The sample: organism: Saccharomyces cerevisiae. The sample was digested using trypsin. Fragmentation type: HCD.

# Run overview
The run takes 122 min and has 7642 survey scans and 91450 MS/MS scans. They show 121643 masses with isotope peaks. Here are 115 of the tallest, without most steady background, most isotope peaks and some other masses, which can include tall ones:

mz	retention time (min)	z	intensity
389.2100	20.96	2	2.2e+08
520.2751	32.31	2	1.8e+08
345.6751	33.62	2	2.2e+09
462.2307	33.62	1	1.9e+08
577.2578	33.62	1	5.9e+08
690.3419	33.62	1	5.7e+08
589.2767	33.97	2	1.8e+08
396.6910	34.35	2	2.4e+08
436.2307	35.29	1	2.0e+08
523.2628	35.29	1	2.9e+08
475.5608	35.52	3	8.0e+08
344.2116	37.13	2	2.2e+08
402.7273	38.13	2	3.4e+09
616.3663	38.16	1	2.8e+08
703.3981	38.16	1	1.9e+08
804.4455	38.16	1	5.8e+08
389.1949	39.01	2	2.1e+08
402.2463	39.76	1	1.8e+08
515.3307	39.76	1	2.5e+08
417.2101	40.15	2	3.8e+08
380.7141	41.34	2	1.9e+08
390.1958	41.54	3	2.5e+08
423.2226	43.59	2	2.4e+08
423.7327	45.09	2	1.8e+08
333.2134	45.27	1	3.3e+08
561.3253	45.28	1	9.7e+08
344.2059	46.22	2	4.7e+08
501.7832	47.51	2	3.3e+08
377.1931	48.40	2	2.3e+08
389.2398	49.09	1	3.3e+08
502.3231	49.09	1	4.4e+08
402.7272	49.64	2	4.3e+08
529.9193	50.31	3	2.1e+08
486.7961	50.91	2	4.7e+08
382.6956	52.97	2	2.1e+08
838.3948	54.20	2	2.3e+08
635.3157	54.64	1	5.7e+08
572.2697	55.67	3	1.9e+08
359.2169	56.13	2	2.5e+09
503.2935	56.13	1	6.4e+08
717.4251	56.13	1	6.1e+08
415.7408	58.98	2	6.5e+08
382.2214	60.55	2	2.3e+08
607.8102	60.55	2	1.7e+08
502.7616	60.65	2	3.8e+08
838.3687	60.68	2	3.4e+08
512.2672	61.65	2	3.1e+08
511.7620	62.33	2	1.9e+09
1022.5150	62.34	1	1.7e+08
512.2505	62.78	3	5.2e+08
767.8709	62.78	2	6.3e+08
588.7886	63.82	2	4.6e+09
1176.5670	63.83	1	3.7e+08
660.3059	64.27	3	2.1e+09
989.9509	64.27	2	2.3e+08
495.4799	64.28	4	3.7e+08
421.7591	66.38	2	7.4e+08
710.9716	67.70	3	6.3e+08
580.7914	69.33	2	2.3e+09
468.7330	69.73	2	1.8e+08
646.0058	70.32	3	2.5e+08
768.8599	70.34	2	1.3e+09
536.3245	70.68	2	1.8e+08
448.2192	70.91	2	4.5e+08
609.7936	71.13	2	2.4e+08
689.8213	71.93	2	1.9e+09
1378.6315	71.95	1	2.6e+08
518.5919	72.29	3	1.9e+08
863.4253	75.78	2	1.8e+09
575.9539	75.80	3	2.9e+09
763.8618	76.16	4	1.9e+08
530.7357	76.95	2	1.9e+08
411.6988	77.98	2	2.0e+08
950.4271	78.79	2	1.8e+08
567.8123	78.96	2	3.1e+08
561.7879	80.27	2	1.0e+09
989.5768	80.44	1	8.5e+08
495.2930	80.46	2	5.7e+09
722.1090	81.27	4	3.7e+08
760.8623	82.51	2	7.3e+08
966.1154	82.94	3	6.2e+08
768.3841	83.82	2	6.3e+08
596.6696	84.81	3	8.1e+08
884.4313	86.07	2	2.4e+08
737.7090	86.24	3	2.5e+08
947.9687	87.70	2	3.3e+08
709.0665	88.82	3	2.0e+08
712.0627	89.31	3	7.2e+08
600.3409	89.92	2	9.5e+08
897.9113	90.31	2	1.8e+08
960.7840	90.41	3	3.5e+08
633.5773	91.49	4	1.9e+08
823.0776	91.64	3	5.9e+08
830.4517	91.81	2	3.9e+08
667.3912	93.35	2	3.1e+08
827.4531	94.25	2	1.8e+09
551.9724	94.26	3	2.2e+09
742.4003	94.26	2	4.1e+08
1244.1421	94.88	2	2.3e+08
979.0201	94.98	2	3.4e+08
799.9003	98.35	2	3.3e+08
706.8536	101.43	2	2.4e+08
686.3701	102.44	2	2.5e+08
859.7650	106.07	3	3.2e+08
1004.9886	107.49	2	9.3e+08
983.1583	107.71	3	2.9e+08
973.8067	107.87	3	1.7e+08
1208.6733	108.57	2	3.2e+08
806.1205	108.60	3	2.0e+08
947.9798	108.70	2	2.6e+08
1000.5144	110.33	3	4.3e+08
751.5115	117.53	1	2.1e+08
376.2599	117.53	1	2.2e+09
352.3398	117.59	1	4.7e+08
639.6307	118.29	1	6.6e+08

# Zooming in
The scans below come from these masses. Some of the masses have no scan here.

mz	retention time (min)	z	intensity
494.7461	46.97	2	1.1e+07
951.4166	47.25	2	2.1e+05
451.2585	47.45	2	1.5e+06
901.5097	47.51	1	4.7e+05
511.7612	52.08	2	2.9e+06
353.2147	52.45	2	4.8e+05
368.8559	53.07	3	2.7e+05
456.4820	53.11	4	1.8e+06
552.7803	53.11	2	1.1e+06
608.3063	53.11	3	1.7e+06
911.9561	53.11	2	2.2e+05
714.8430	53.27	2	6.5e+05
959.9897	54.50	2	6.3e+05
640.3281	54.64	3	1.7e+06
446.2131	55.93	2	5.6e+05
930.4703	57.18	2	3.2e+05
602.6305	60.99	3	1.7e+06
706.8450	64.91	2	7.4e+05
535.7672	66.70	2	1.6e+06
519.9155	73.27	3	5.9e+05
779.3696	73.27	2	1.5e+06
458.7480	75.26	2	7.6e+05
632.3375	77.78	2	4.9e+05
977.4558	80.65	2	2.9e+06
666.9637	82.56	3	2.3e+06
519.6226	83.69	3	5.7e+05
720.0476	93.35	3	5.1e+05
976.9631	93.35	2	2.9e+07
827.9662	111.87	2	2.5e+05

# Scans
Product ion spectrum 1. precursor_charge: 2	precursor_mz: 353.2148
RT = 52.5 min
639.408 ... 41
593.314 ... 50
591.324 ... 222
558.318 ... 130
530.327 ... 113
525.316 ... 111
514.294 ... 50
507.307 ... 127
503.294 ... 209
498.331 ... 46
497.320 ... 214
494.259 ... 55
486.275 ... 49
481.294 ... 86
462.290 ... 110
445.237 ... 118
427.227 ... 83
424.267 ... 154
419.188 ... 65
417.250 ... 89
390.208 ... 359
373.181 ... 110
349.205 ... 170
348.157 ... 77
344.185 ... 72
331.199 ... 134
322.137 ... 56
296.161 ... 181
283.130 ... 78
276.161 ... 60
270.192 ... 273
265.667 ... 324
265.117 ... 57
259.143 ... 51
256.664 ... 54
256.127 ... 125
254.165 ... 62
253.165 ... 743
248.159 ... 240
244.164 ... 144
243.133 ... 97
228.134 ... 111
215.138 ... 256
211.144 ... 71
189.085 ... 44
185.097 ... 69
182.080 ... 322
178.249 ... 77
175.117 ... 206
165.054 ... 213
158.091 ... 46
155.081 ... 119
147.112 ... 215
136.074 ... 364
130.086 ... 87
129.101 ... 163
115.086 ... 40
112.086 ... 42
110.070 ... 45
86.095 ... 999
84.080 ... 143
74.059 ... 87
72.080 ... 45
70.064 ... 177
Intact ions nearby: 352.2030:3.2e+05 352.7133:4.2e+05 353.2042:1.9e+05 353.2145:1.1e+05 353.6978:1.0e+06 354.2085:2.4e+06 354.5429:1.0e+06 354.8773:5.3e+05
Putative peptide: unidentified

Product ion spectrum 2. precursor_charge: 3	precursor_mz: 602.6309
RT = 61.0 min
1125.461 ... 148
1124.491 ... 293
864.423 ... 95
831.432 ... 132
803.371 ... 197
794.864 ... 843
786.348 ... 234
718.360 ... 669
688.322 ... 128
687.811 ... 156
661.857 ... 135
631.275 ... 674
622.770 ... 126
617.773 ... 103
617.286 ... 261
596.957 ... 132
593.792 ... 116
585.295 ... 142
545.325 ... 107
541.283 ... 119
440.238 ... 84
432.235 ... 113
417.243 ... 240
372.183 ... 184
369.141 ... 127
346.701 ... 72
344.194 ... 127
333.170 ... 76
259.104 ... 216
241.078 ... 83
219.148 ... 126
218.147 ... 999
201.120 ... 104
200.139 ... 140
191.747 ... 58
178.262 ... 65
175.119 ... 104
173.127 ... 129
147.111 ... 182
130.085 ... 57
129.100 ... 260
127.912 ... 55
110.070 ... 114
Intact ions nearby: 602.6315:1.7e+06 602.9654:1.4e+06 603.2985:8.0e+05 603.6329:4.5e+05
Putative peptide: [Gln->pyro-Glu]-QEQDQIRNEHIVDAK
Probability: 99%
Matched peaks: 110.070: H immonium, 129.100: y(1)-H2O, 130.085: y(1)-NH3, 147.111: y(1), 200.139: y(2)-H2O, 201.120: y(2)-NH3, 218.147: y(2), 241.078: b(2), 333.170: y(3), 369.141: b(3), 432.235: y(4), 541.283: y(9) 2+, 545.325: y(5), 596.957: precursor-NH3 3+, 622.770: b(10)-NH3 2+, 631.275: b(10) 2+, 661.857: y(11) 2+, 687.811: b(11) 2+, 786.348: b(13)-NH3 2+, 794.864: b(13) 2+, 1124.491: b(9)

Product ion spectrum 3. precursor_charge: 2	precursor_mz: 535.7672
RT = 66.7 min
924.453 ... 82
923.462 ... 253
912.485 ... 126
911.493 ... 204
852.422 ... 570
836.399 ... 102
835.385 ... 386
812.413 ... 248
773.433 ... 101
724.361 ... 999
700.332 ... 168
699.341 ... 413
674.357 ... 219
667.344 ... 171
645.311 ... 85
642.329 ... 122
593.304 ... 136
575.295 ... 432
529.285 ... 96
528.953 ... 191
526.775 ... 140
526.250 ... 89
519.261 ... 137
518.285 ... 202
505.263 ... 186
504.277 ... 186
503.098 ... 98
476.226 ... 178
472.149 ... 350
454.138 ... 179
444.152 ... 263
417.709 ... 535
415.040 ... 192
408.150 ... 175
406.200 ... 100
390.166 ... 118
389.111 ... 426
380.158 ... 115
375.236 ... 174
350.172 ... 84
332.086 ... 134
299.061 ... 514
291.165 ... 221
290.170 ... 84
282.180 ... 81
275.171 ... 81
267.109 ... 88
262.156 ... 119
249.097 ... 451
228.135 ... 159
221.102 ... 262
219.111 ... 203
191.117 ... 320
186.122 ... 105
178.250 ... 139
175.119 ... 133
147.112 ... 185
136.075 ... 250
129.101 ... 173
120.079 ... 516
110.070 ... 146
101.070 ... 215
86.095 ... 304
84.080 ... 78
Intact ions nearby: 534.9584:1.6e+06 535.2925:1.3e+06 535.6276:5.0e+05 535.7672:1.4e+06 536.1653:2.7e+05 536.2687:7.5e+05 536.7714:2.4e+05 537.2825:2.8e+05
Putative peptide: FAQGYELSR
Probability: 99%
Matched peaks: 86.095: L/I immonium, 101.070: Q immonium, 120.079: F immonium, 136.075: Y immonium, 175.119: y(1), 191.117: a(2), 219.111: b(2), 262.156: y(2), 375.236: y(3), 406.200: internal YEL, 417.709: y(7)-H2O 2+, 504.277: y(4), 667.344: y(5), 724.361: y(6), 835.385: y(7)-NH3, 852.422: y(7), 923.462: y(8)

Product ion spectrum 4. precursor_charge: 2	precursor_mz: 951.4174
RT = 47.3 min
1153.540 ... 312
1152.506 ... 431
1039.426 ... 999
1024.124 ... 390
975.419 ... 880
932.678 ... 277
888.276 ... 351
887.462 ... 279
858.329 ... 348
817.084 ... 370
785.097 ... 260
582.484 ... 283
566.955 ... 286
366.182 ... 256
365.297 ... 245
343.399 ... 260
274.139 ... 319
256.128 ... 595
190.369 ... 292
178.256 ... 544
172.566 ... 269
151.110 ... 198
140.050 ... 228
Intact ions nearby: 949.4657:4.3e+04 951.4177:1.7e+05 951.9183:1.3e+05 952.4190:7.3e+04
Putative peptide: SSVAGSSSSLGGSNNM[Oxidation]SSNR
Probability: 60%
Matched peaks: 256.128: b(3)-H2O, 274.139: b(3), 975.419: y(10)-CH4SO, 1039.426: y(10), 1152.506: y(11)

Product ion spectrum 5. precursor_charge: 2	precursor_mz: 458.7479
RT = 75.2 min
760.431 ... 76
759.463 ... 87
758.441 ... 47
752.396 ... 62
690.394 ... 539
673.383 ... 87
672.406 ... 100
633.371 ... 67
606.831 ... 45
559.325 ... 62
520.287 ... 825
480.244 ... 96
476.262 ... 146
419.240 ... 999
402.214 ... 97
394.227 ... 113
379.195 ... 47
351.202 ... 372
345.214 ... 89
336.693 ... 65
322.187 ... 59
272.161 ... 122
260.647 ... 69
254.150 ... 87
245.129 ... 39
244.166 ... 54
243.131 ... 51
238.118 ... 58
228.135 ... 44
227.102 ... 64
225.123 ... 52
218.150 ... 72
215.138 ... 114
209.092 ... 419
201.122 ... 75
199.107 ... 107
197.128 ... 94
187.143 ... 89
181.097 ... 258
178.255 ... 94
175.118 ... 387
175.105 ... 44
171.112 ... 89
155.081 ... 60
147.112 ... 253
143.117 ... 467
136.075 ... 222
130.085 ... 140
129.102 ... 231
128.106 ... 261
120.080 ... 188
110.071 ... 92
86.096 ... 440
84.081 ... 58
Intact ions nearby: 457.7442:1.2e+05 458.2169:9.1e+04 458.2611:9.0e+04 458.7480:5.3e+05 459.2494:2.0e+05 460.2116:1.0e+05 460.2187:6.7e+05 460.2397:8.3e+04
Putative peptide: EPGLTPFR
Probability: 99%
Matched peaks: 86.096: L/I immonium, 120.080: F immonium, 143.117: internal GL-CO, 155.081: internal PG, 171.112: internal GL, 175.118: y(1), 187.143: internal LT-CO, 197.128: internal LT-H2O, 199.107: a(2), 209.092: b(2)-H2O, 215.138: internal LT, 227.102: b(2), 245.129: internal PF, 254.150: internal GLT-H2O, 260.647: y(4) 2+, 272.161: internal GLT, 322.187: y(2), 336.693: y(6)-H2O 2+, 379.195: b(4)-H2O, 394.227: y(7) 2+, 402.214: y(3)-NH3, 419.240: y(3), 480.244: b(5)-H2O, 520.287: y(4), 633.371: y(5), 690.394: y(6)

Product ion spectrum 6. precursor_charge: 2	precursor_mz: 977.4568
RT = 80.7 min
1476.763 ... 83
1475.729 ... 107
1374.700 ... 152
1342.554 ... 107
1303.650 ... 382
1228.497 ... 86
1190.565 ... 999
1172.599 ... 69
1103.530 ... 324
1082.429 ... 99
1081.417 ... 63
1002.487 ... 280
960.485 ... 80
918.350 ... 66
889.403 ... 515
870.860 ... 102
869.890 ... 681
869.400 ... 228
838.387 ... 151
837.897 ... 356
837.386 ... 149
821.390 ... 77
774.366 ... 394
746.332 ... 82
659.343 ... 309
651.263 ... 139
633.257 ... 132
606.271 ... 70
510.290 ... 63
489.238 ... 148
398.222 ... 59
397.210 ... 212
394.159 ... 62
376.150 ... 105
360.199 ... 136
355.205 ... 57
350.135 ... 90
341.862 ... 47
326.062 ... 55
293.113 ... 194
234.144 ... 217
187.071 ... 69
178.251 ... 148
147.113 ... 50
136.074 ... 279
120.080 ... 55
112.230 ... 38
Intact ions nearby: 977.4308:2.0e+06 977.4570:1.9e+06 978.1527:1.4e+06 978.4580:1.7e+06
Putative peptide: GEYETAISTLN[Deamidated]DAVEQGR
Probability: 99%
Matched peaks: 136.074: Y immonium, 187.071: b(2), 293.113: internal EY, 350.135: b(3), 360.199: y(3), 376.150: internal YET-H2O, 394.159: internal YET, 489.238: y(4), 633.257: b(6)-H2O, 651.263: b(6), 659.343: y(6), 746.332: b(7)-H2O, 774.366: y(7), 889.403: y(8), 1002.487: y(9), 1103.530: y(10), 1190.565: y(11), 1303.650: y(12), 1374.700: y(13), 1475.729: y(14)

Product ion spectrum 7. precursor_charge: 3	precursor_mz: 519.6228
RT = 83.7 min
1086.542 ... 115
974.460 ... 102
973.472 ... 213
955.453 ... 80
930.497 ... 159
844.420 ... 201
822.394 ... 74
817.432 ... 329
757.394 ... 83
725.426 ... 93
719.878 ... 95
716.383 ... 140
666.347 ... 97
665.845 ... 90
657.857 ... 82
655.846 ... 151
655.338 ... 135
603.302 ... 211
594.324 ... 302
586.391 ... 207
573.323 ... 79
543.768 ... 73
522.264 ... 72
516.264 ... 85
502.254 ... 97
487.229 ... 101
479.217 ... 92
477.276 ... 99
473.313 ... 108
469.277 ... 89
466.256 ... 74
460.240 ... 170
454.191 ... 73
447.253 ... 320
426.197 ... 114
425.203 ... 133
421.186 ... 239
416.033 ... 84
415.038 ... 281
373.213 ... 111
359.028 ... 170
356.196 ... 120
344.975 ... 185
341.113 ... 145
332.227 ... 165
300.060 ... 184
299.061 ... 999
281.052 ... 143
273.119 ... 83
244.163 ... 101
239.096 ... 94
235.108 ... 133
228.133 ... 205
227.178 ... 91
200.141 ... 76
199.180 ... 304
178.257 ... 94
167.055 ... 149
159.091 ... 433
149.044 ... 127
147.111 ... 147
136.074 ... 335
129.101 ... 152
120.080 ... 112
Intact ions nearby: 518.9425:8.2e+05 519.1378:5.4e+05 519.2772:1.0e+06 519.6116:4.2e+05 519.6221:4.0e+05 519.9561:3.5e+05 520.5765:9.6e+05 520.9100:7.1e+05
Putative peptide: ILSNAQLTLSFGHR
Probability: 90%
Matched peaks: 120.080: F immonium, 199.180: a(2), 227.178: b(2), 516.264: y(4), 603.302: y(5), 665.845: y(12) 2+, 666.347: y(12) 2+ isotope, 716.383: y(6), 817.432: y(7), 930.497: y(8)

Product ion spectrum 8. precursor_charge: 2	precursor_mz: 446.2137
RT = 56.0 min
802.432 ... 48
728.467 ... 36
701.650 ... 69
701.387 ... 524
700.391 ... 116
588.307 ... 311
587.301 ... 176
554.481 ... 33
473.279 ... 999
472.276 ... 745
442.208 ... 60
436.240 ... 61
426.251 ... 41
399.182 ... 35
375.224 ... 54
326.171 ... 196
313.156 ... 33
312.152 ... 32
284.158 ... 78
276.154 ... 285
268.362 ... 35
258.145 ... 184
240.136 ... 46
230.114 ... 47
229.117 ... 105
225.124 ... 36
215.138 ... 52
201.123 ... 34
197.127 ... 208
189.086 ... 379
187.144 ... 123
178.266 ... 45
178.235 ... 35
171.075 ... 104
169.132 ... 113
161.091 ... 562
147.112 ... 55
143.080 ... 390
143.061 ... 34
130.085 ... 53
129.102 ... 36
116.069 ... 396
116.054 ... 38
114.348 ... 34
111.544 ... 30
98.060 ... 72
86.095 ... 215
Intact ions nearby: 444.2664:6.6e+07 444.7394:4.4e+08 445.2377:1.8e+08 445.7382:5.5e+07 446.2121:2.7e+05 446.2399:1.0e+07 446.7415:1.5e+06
Putative peptide: AASWAEEK
Probability: 35%
Matched peaks: 129.102: y(1)-H2O, 130.085: y(1)-NH3, 143.080: b(2), 147.112: y(1), 230.114: b(3), 258.145: y(2)-H2O, 276.154: y(2)

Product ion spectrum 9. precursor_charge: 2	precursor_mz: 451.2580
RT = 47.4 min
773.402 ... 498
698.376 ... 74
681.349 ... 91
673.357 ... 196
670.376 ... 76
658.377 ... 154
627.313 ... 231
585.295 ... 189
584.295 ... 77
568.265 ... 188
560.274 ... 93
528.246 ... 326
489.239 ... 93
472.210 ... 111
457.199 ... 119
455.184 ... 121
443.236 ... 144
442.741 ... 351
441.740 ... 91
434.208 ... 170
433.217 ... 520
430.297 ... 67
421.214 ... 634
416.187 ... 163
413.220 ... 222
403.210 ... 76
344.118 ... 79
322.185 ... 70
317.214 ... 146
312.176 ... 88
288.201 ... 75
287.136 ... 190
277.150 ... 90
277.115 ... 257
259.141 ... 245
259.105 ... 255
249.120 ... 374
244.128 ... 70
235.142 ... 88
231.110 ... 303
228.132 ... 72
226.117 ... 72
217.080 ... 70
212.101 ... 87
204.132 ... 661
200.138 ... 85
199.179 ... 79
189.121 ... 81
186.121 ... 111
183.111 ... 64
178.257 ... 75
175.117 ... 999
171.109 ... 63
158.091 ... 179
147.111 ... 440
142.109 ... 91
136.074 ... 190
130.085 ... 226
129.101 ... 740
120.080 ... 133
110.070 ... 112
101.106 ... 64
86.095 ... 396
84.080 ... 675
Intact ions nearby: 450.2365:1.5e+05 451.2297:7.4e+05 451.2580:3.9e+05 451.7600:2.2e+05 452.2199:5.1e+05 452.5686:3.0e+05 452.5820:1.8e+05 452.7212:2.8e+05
Putative peptide: KDNNLLGK
Probability: 99%
Matched peaks: 84.080: K-NH3 immonium, 86.095: L/I immonium, 101.106: a(1), 129.101: y(1)-H2O, 130.085: y(1)-NH3, 147.111: y(1), 186.121: y(2)-H2O, 204.132: y(2), 226.117: b(2)-H2O, 244.128: b(2), 317.214: y(3), 344.118: internal DNN, 430.297: y(4), 442.741: precursor-NH3 2+, 455.184: b(4)-NH3, 457.199: internal DNNL, 472.210: b(4), 568.265: b(5)-NH3, 585.295: b(5), 658.377: y(6), 670.376: a(6), 681.349: b(6)-NH3, 698.376: b(6), 773.402: y(7)

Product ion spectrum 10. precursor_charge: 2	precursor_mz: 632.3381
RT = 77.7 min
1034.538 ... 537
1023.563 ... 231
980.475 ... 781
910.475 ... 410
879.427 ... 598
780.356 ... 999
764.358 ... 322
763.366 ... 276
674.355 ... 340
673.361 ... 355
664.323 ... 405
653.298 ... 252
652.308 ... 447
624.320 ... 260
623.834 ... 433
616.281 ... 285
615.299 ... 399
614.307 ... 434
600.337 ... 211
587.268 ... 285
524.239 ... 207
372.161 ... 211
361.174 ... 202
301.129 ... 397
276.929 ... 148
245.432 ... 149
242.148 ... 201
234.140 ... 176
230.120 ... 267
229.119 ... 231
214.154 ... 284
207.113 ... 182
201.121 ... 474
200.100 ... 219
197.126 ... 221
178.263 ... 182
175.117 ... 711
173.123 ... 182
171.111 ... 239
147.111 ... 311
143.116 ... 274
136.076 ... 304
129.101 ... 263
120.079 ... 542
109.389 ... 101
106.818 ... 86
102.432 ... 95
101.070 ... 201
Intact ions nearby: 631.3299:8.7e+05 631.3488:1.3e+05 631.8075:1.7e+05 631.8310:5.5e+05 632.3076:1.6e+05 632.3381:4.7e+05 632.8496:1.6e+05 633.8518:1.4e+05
Putative peptide: GILTVQQYADR
Probability: 99%
Matched peaks: 101.070: Q immonium, 136.076: Y immonium, 143.116: a(2), 171.111: b(2), 175.117: y(1), 361.174: y(3), 524.239: y(4), 623.834: precursor-NH3 2+, 652.308: y(5), 780.356: y(6), 879.427: y(7), 980.475: y(8)

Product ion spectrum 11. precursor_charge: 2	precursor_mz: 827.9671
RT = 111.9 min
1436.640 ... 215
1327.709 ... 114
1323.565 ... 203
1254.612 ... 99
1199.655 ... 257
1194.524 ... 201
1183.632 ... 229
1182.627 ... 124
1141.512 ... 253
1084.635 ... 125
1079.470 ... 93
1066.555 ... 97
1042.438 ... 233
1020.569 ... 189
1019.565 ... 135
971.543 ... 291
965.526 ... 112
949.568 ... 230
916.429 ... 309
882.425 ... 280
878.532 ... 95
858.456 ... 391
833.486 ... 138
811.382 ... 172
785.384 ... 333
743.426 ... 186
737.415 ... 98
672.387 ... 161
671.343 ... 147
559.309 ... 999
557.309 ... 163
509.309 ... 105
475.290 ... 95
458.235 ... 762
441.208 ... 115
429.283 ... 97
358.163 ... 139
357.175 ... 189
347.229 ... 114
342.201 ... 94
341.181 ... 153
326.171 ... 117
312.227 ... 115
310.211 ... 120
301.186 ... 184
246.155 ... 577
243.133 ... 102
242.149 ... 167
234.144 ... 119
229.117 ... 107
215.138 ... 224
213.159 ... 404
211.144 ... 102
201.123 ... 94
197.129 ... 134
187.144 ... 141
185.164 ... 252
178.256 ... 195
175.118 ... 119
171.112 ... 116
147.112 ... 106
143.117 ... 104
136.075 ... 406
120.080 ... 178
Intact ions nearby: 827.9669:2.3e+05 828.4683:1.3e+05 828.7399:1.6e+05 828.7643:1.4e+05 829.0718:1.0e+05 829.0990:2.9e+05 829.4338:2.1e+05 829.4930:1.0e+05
Putative peptide: LTIQDLLDAIPDISK
Probability: 99%
Matched peaks: 147.112: y(1), 187.144: a(2), 197.129: b(2)-H2O, 215.138: b(2), 234.144: y(2), 310.211: b(3)-H2O, 326.171: internal IPD, 342.201: internal DLL, 347.229: y(3), 357.175: internal IQD, 559.309: y(5), 672.387: y(6), 743.426: y(7), 858.456: y(8), 965.526: b(9)-H2O, 971.543: y(9), 1084.635: y(10), 1182.627: y(11)-NH3, 1199.655: y(11), 1327.709: y(12)

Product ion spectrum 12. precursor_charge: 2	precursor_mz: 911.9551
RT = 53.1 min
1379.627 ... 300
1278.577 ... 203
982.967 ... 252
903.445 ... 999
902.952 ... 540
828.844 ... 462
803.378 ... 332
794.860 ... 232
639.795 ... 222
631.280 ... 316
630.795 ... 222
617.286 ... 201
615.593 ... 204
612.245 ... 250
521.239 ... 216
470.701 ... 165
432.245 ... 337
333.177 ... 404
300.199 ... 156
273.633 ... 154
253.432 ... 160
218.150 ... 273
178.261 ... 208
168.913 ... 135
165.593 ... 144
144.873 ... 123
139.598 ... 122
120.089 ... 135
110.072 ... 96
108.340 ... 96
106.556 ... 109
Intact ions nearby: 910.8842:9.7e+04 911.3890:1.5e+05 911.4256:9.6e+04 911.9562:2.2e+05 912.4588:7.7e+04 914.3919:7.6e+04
Compared with scan 2, this peptide measures about 17.02 Da heavier. Recurring here: scan 2's y(2), y(3) and y(4). Shifted by that mass, divided by the ion's charge: scan 2's b(10) 2+ to 639.795, b(13) 2+ to 803.378.
Putative peptide: QEQDQIRNEHIVDAK
Probability: 90%
Matched peaks: 110.072: H immonium, 218.150: y(2), 333.177: y(3), 432.245: y(4), 630.795: b(10)-H2O 2+, 631.280: b(10)-NH3 2+, 639.795: b(10) 2+, 803.378: b(13) 2+, 902.952: precursor-H2O 2+, 903.445: precursor-NH3 2+, 1278.577: b(10)

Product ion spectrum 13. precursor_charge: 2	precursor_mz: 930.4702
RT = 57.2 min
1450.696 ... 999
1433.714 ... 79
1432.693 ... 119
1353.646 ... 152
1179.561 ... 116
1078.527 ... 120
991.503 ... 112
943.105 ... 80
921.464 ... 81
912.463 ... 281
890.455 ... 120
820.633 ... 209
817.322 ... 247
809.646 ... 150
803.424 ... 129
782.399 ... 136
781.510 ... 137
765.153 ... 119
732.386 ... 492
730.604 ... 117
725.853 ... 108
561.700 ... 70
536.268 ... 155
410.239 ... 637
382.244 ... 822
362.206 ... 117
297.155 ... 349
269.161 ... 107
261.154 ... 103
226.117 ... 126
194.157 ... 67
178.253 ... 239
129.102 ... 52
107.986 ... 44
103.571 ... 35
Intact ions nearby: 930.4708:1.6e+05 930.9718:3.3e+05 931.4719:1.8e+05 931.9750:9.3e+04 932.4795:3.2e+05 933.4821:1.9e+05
Putative peptide: KN[Ammonia-loss]ALPSSTSTSAPVSSTNK
Probability: 70%
Matched peaks: 129.102: y(1)-H2O, 226.117: b(2), 261.154: y(2), 269.161: a(3), 297.155: b(3), 362.206: y(3), 382.244: a(4), 410.239: b(4), 536.268: y(5), 725.853: y(15) 2+, 732.386: y(7), 782.399: b(8), 803.424: y(8), 890.455: y(9), 921.464: precursor-H2O 2+, 991.503: y(10), 1078.527: y(11), 1353.646: y(14), 1432.693: y(15)-H2O, 1450.696: y(15)

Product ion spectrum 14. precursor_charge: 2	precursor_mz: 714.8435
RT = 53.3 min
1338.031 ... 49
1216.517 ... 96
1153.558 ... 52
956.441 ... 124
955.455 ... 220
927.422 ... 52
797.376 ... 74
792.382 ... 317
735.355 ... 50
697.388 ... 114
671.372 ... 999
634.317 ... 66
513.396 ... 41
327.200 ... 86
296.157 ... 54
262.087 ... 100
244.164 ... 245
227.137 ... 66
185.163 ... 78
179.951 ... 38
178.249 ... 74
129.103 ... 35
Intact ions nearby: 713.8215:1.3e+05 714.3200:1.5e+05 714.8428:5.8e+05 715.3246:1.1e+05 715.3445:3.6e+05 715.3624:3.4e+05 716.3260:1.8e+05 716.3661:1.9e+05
Putative peptide: IVNM[Oxidation]YGTTETQR
Probability: 99%
Matched peaks: 185.163: a(2), 327.200: b(3), 634.317: y(5), 735.355: y(6), 792.382: y(7), 955.455: y(8), 1216.517: y(10)

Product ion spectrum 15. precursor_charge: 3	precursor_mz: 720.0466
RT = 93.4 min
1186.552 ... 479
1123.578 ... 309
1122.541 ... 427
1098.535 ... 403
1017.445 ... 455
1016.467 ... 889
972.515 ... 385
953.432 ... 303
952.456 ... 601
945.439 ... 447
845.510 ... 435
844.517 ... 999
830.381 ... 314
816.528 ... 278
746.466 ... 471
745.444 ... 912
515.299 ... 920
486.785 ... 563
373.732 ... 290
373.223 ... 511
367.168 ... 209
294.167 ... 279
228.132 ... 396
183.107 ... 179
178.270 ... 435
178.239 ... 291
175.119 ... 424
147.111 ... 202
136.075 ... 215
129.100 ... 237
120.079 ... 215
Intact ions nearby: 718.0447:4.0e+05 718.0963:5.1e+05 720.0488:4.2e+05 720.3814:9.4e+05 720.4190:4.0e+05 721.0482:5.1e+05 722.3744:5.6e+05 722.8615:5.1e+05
Putative peptide: HRPIALGVQGLADTYM[Oxidation]MLR
Probability: 55%
Lower-ranked matches: HRPIALGVQGLADTYMM[Oxidation]LR [35%]
The fragments leave the site open.
Matched peaks under the best match: 136.075: Y immonium, 175.119: y(1), 228.132: internal VQ, 294.167: b(2), 373.223: b(7) 2+, 486.785: b(9) 2+, 515.299: b(10) 2+, 745.444: b(7), 830.381: y(6), 844.517: b(8), 952.456: y(8)-CH4SO, 1016.467: y(8), 1186.552: y(10)

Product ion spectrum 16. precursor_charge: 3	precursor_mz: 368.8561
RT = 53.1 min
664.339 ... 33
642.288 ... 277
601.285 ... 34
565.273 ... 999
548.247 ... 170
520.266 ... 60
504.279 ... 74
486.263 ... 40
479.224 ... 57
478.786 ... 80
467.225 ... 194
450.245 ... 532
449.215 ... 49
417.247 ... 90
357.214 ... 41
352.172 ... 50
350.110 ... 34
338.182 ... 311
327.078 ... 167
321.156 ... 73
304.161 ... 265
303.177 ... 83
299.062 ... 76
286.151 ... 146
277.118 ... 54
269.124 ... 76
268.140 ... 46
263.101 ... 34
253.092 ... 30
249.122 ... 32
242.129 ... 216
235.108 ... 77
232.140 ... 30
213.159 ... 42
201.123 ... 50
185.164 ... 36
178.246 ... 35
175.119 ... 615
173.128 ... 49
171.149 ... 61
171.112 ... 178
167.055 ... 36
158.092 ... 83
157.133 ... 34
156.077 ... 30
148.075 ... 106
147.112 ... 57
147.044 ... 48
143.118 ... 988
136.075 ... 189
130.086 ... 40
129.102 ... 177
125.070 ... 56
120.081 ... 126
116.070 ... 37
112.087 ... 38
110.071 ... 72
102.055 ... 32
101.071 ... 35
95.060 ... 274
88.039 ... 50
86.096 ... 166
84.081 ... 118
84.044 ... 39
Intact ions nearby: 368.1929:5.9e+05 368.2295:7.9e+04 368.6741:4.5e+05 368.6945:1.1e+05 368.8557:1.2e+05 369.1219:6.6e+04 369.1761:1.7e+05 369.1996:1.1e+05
Putative peptide: KIDEDSLER
Probability: 99%
Matched peaks: 84.044: E-H2O immonium, 84.081: K-NH3 immonium, 86.096: L/I immonium, 88.039: D immonium, 102.055: E immonium, 112.087: R-NH3 immonium, 158.092: y(1)-NH3, 175.119: y(1), 286.151: y(2)-H2O, 304.161: y(2), 357.214: b(3), 417.247: y(3), 486.263: b(4), 504.279: y(4), 601.285: b(5)

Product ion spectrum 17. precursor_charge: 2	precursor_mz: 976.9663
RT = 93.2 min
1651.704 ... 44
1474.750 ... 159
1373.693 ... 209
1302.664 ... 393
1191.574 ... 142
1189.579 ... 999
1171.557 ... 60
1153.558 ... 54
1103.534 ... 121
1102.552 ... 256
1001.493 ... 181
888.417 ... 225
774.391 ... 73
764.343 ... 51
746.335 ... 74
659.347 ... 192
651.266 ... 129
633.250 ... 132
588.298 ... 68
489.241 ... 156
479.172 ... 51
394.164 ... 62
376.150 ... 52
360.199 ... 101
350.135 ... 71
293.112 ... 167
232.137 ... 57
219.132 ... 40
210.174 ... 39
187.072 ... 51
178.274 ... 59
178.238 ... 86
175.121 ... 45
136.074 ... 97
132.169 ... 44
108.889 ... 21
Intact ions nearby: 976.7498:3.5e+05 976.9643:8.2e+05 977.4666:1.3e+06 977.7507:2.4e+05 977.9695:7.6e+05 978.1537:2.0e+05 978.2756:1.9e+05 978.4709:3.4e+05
Compared with scan 6, this peptide measures about 0.98 Da lighter. Shared peaks include that scan's b(2), b(3), b(6), y(3), y(4) and y(6). Shifted by that mass: scan 6's y(8) to 888.417, y(9) to 1001.493, y(10) to 1102.552, y(11) to 1189.579, y(12) to 1302.664.
Putative peptide: GEYETAISTLNDAVEQGR
Probability: 99%
Matched peaks: 136.074: Y immonium, 175.121: y(1), 187.072: b(2), 293.112: internal EY, 350.135: b(3), 360.199: y(3), 479.172: b(4), 489.241: y(4), 633.250: b(6)-H2O, 651.266: b(6), 659.347: y(6), 746.335: b(7)-H2O, 764.343: b(7), 888.417: y(8), 1001.493: y(9), 1102.552: y(10), 1189.579: y(11), 1302.664: y(12), 1373.693: y(13), 1474.750: y(14)

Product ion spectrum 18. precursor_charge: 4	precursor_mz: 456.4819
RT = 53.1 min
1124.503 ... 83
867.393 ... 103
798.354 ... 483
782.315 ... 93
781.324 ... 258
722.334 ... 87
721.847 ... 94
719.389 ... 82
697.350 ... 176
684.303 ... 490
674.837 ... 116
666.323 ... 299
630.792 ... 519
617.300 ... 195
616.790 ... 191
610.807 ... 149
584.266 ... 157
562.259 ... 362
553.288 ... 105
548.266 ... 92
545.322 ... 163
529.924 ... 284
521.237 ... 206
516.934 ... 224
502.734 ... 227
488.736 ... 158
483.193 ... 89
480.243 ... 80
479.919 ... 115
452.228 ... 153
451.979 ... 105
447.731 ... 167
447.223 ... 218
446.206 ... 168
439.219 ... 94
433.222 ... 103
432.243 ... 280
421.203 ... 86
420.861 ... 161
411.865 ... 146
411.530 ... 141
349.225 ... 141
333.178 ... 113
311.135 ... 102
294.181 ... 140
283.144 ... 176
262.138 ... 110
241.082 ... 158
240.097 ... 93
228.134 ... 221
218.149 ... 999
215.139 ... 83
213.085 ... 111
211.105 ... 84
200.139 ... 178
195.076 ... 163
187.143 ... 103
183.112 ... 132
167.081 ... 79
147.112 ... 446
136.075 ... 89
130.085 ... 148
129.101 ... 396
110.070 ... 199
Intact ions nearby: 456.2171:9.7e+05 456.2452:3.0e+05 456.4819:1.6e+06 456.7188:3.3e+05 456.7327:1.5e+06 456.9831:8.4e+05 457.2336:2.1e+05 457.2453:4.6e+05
The same neutral mass as scan 12, at another charge and at about the same time. Shared peaks include scan 12's y(2), y(3) and y(4).
Putative peptide: QEQDQIRNEHIVDAK
Probability: 99%
Matched peaks: 110.070: H immonium, 129.101: y(1)-H2O, 130.085: y(1)-NH3, 147.112: y(1), 200.139: y(2)-H2O, 218.149: y(2), 228.134: y(6) 3+, 240.097: b(2)-H2O, 241.082: b(2)-NH3, 333.178: y(3), 432.243: y(4), 451.979: precursor-H2O 4+, 452.228: precursor-NH3 4+, 479.919: y(12) 3+, 483.193: b(4)-H2O, 545.322: y(5), 562.259: b(9)-H2O 2+, 630.792: b(10)-H2O 2+, 719.389: y(12) 2+, 1124.503: b(9)-NH3

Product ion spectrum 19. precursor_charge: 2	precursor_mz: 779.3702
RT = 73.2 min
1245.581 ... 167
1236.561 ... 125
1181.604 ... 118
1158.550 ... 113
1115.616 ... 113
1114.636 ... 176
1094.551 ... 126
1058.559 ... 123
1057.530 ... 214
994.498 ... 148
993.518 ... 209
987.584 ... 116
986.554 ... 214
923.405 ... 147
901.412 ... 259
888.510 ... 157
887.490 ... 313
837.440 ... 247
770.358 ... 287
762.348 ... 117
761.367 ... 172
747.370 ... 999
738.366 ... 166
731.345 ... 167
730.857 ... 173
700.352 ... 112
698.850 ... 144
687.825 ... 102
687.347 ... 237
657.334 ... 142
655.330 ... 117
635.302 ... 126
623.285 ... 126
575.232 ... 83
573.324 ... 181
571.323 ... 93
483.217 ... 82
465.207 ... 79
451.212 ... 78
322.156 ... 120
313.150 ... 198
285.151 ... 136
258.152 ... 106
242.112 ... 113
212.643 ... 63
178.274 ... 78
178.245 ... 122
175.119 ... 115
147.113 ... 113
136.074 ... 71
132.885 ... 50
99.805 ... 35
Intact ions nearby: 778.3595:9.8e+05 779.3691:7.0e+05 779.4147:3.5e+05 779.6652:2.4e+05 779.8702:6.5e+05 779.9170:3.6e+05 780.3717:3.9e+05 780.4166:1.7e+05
Putative peptide: PSGASTGVHEALEM[Oxidation]R
Probability: 99%
Matched peaks: 175.119: y(1), 242.112: b(3), 313.150: b(4), 322.156: y(2), 451.212: y(7) 2+, 483.217: b(6)-H2O, 747.370: precursor-CH4SO 2+, 770.358: precursor-H2O 2+, 901.412: y(7), 923.405: b(10), 1094.551: y(10)-CH4SO, 1158.550: y(10), 1245.581: y(11)

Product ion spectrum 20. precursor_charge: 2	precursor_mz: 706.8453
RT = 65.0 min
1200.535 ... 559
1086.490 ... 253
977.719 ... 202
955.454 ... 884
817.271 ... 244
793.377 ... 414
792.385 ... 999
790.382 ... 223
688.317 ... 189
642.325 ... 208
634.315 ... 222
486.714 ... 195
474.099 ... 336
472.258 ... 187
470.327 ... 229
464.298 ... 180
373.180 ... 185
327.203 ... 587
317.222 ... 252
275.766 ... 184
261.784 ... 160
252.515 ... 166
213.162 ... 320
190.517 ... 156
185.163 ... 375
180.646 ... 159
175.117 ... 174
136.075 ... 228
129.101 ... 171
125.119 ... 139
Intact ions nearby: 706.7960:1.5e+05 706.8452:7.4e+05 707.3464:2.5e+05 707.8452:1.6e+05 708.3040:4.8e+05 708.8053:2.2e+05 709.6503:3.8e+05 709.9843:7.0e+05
Against scan 14, this peptide measures about 16.00 Da lighter. The peaks in common include that scan's b(3), y(5), y(7) and y(8). Shifted by that mass: that scan's y(10) to 1200.535.
Putative peptide: IVNMYGTTETQR
Probability: 99%
Matched peaks: 136.075: Y immonium, 175.117: y(1), 185.163: a(2), 213.162: b(2), 327.203: b(3), 634.315: y(5), 792.385: y(7), 955.454: y(8), 1086.490: y(9), 1200.535: y(10)

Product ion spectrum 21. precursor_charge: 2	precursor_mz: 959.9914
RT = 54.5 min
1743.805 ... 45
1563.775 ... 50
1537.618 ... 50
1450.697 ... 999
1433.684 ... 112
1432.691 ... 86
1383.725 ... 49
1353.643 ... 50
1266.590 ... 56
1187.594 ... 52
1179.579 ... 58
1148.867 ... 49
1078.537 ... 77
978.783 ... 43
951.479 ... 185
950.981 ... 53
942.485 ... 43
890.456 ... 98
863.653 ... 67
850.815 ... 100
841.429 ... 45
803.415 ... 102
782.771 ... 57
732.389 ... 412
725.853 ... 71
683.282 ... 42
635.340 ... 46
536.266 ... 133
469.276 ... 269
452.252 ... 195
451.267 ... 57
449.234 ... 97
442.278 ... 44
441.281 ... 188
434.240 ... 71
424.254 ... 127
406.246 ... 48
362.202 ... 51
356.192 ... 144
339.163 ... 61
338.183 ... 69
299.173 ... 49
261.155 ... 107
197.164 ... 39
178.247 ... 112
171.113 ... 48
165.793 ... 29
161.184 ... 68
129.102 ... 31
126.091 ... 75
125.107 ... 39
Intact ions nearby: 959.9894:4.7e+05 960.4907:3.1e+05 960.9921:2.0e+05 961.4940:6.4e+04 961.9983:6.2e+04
Putative peptide: [Acetyl]-KNALPSSTSTSAPVSSTNK
Probability: 90%
Matched peaks: 129.102: y(1)-H2O, 171.113: b(1), 261.155: y(2), 299.173: internal NAL, 338.183: b(3)-H2O, 339.163: b(3)-NH3, 356.192: b(3), 362.202: y(3), 441.281: a(4), 449.234: y(4), 451.267: b(4)-H2O, 452.252: b(4)-NH3, 469.276: b(4), 536.266: y(5), 635.340: y(6), 725.853: y(15) 2+, 732.389: y(7), 803.415: y(8), 841.429: b(8), 890.456: y(9), 950.981: precursor-H2O 2+, 951.479: precursor-NH3 2+, 1078.537: y(11), 1179.579: y(12), 1187.594: b(12), 1353.643: y(14), 1383.725: b(14), 1432.691: y(15)-H2O, 1433.684: y(15)-NH3, 1450.697: y(15), 1563.775: y(16)

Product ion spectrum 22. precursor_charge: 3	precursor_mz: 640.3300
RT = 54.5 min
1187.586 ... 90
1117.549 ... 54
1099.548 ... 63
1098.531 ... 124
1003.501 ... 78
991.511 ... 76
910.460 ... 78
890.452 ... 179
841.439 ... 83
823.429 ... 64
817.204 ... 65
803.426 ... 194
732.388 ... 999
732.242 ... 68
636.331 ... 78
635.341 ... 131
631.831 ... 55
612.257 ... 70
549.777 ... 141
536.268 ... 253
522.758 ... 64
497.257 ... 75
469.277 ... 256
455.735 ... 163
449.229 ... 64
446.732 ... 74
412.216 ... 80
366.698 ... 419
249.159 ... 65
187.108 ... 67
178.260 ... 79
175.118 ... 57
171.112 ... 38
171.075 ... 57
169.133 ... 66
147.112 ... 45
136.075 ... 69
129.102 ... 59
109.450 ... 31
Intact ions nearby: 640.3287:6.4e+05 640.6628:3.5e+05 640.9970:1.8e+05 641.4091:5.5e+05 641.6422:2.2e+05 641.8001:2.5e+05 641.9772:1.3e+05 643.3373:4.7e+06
Same neutral mass as scan 21, at another charge and at about the same time. Recurring here: that scan's b(8), b(12), y(4), y(5), y(6), y(7), y(8) and y(9).
Putative peptide: [Acetyl]-KNALPSSTSTSAPVSSTNK
Probability: 85%
Matched peaks: 129.102: y(1)-H2O, 147.112: y(1), 171.112: b(1), 187.108: internal VS, 366.698: y(7) 2+, 412.216: b(8)-H2O 2+, 449.229: y(4), 455.735: b(9)-H2O 2+, 469.277: b(4), 536.268: y(5), 549.777: b(11)-H2O 2+, 635.341: y(6), 636.331: b(6)-NH3, 732.388: y(7), 803.426: y(8), 823.429: b(8)-H2O, 841.439: b(8), 890.452: y(9), 910.460: b(9)-H2O, 991.511: y(10), 1098.531: b(11)-H2O, 1187.586: b(12)

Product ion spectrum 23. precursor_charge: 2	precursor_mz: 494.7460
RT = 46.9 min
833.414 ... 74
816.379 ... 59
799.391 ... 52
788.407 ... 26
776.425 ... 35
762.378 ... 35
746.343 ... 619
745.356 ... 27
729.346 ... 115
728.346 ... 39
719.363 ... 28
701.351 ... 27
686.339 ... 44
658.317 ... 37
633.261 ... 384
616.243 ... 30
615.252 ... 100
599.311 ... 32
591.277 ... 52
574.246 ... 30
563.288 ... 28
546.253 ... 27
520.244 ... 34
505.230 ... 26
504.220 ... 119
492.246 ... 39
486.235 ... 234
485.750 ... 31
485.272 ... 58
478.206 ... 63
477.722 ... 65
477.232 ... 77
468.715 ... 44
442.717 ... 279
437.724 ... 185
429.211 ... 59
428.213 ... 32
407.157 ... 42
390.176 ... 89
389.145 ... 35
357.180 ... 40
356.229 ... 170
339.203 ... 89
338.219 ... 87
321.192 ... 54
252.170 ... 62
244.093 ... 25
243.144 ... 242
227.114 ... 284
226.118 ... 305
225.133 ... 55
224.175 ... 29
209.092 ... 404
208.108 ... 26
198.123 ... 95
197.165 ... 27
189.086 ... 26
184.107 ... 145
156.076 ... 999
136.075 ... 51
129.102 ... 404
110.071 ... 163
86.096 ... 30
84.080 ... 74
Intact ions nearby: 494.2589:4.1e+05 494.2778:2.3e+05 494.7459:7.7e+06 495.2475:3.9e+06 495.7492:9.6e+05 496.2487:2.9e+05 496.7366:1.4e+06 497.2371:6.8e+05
Putative peptide: NKLENYAH
Probability: 99%
Matched peaks: 84.080: K-NH3 immonium, 86.096: L/I immonium, 110.071: H immonium, 136.075: Y immonium, 156.076: y(1), 225.133: b(2)-H2O, 226.118: b(2)-NH3, 227.114: y(2), 243.144: b(2), 244.093: internal EN, 338.219: b(3)-H2O, 339.203: b(3)-NH3, 356.229: b(3), 389.145: internal ENY-H2O, 390.176: y(3), 407.157: internal ENY, 429.211: y(7)-NH3 2+, 437.724: y(7) 2+, 485.272: b(4), 486.235: precursor-NH3 2+, 504.220: y(4), 599.311: b(5), 615.252: y(5)-H2O, 633.261: y(5), 745.356: b(6)-NH3, 746.343: y(6), 762.378: b(6), 816.379: b(7)-NH3, 833.414: b(7)

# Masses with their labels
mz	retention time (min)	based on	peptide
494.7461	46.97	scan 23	NKLENYAH
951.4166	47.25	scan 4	SSVAGSSSSLGGSNNM[Oxidation]SSNR (uncertain)
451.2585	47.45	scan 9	KDNNLLGK
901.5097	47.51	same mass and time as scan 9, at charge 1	KDNNLLGK
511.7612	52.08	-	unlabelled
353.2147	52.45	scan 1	unlabelled
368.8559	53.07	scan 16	KIDEDSLER
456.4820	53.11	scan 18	QEQDQIRNEHIVDAK
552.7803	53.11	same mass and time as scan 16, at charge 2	KIDEDSLER
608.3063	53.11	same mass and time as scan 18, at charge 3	QEQDQIRNEHIVDAK
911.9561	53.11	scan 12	QEQDQIRNEHIVDAK
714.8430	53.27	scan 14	IVNM[Oxidation]YGTTETQR
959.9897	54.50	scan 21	[Acetyl]-KNALPSSTSTSAPVSSTNK
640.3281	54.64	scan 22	[Acetyl]-KNALPSSTSTSAPVSSTNK
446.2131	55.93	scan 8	AASWAEEK (only a guess)
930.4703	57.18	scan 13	KN[Ammonia-loss]ALPSSTSTSAPVSSTNK (uncertain)
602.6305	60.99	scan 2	[Gln->pyro-Glu]-QEQDQIRNEHIVDAK
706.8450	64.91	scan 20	IVNMYGTTETQR
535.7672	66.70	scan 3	FAQGYELSR
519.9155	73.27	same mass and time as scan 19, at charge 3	PSGASTGVHEALEM[Oxidation]R
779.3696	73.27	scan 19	PSGASTGVHEALEM[Oxidation]R
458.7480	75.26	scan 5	EPGLTPFR
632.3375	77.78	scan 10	GILTVQQYADR
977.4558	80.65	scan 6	GEYETAISTLN[Deamidated]DAVEQGR
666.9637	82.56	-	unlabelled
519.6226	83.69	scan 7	ILSNAQLTLSFGHR
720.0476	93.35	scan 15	HRPIALGVQGLADTYM[Oxidation]MLR (site uncertain)
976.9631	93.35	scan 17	GEYETAISTLNDAVEQGR
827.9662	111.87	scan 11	LTIQDLLDAIPDISK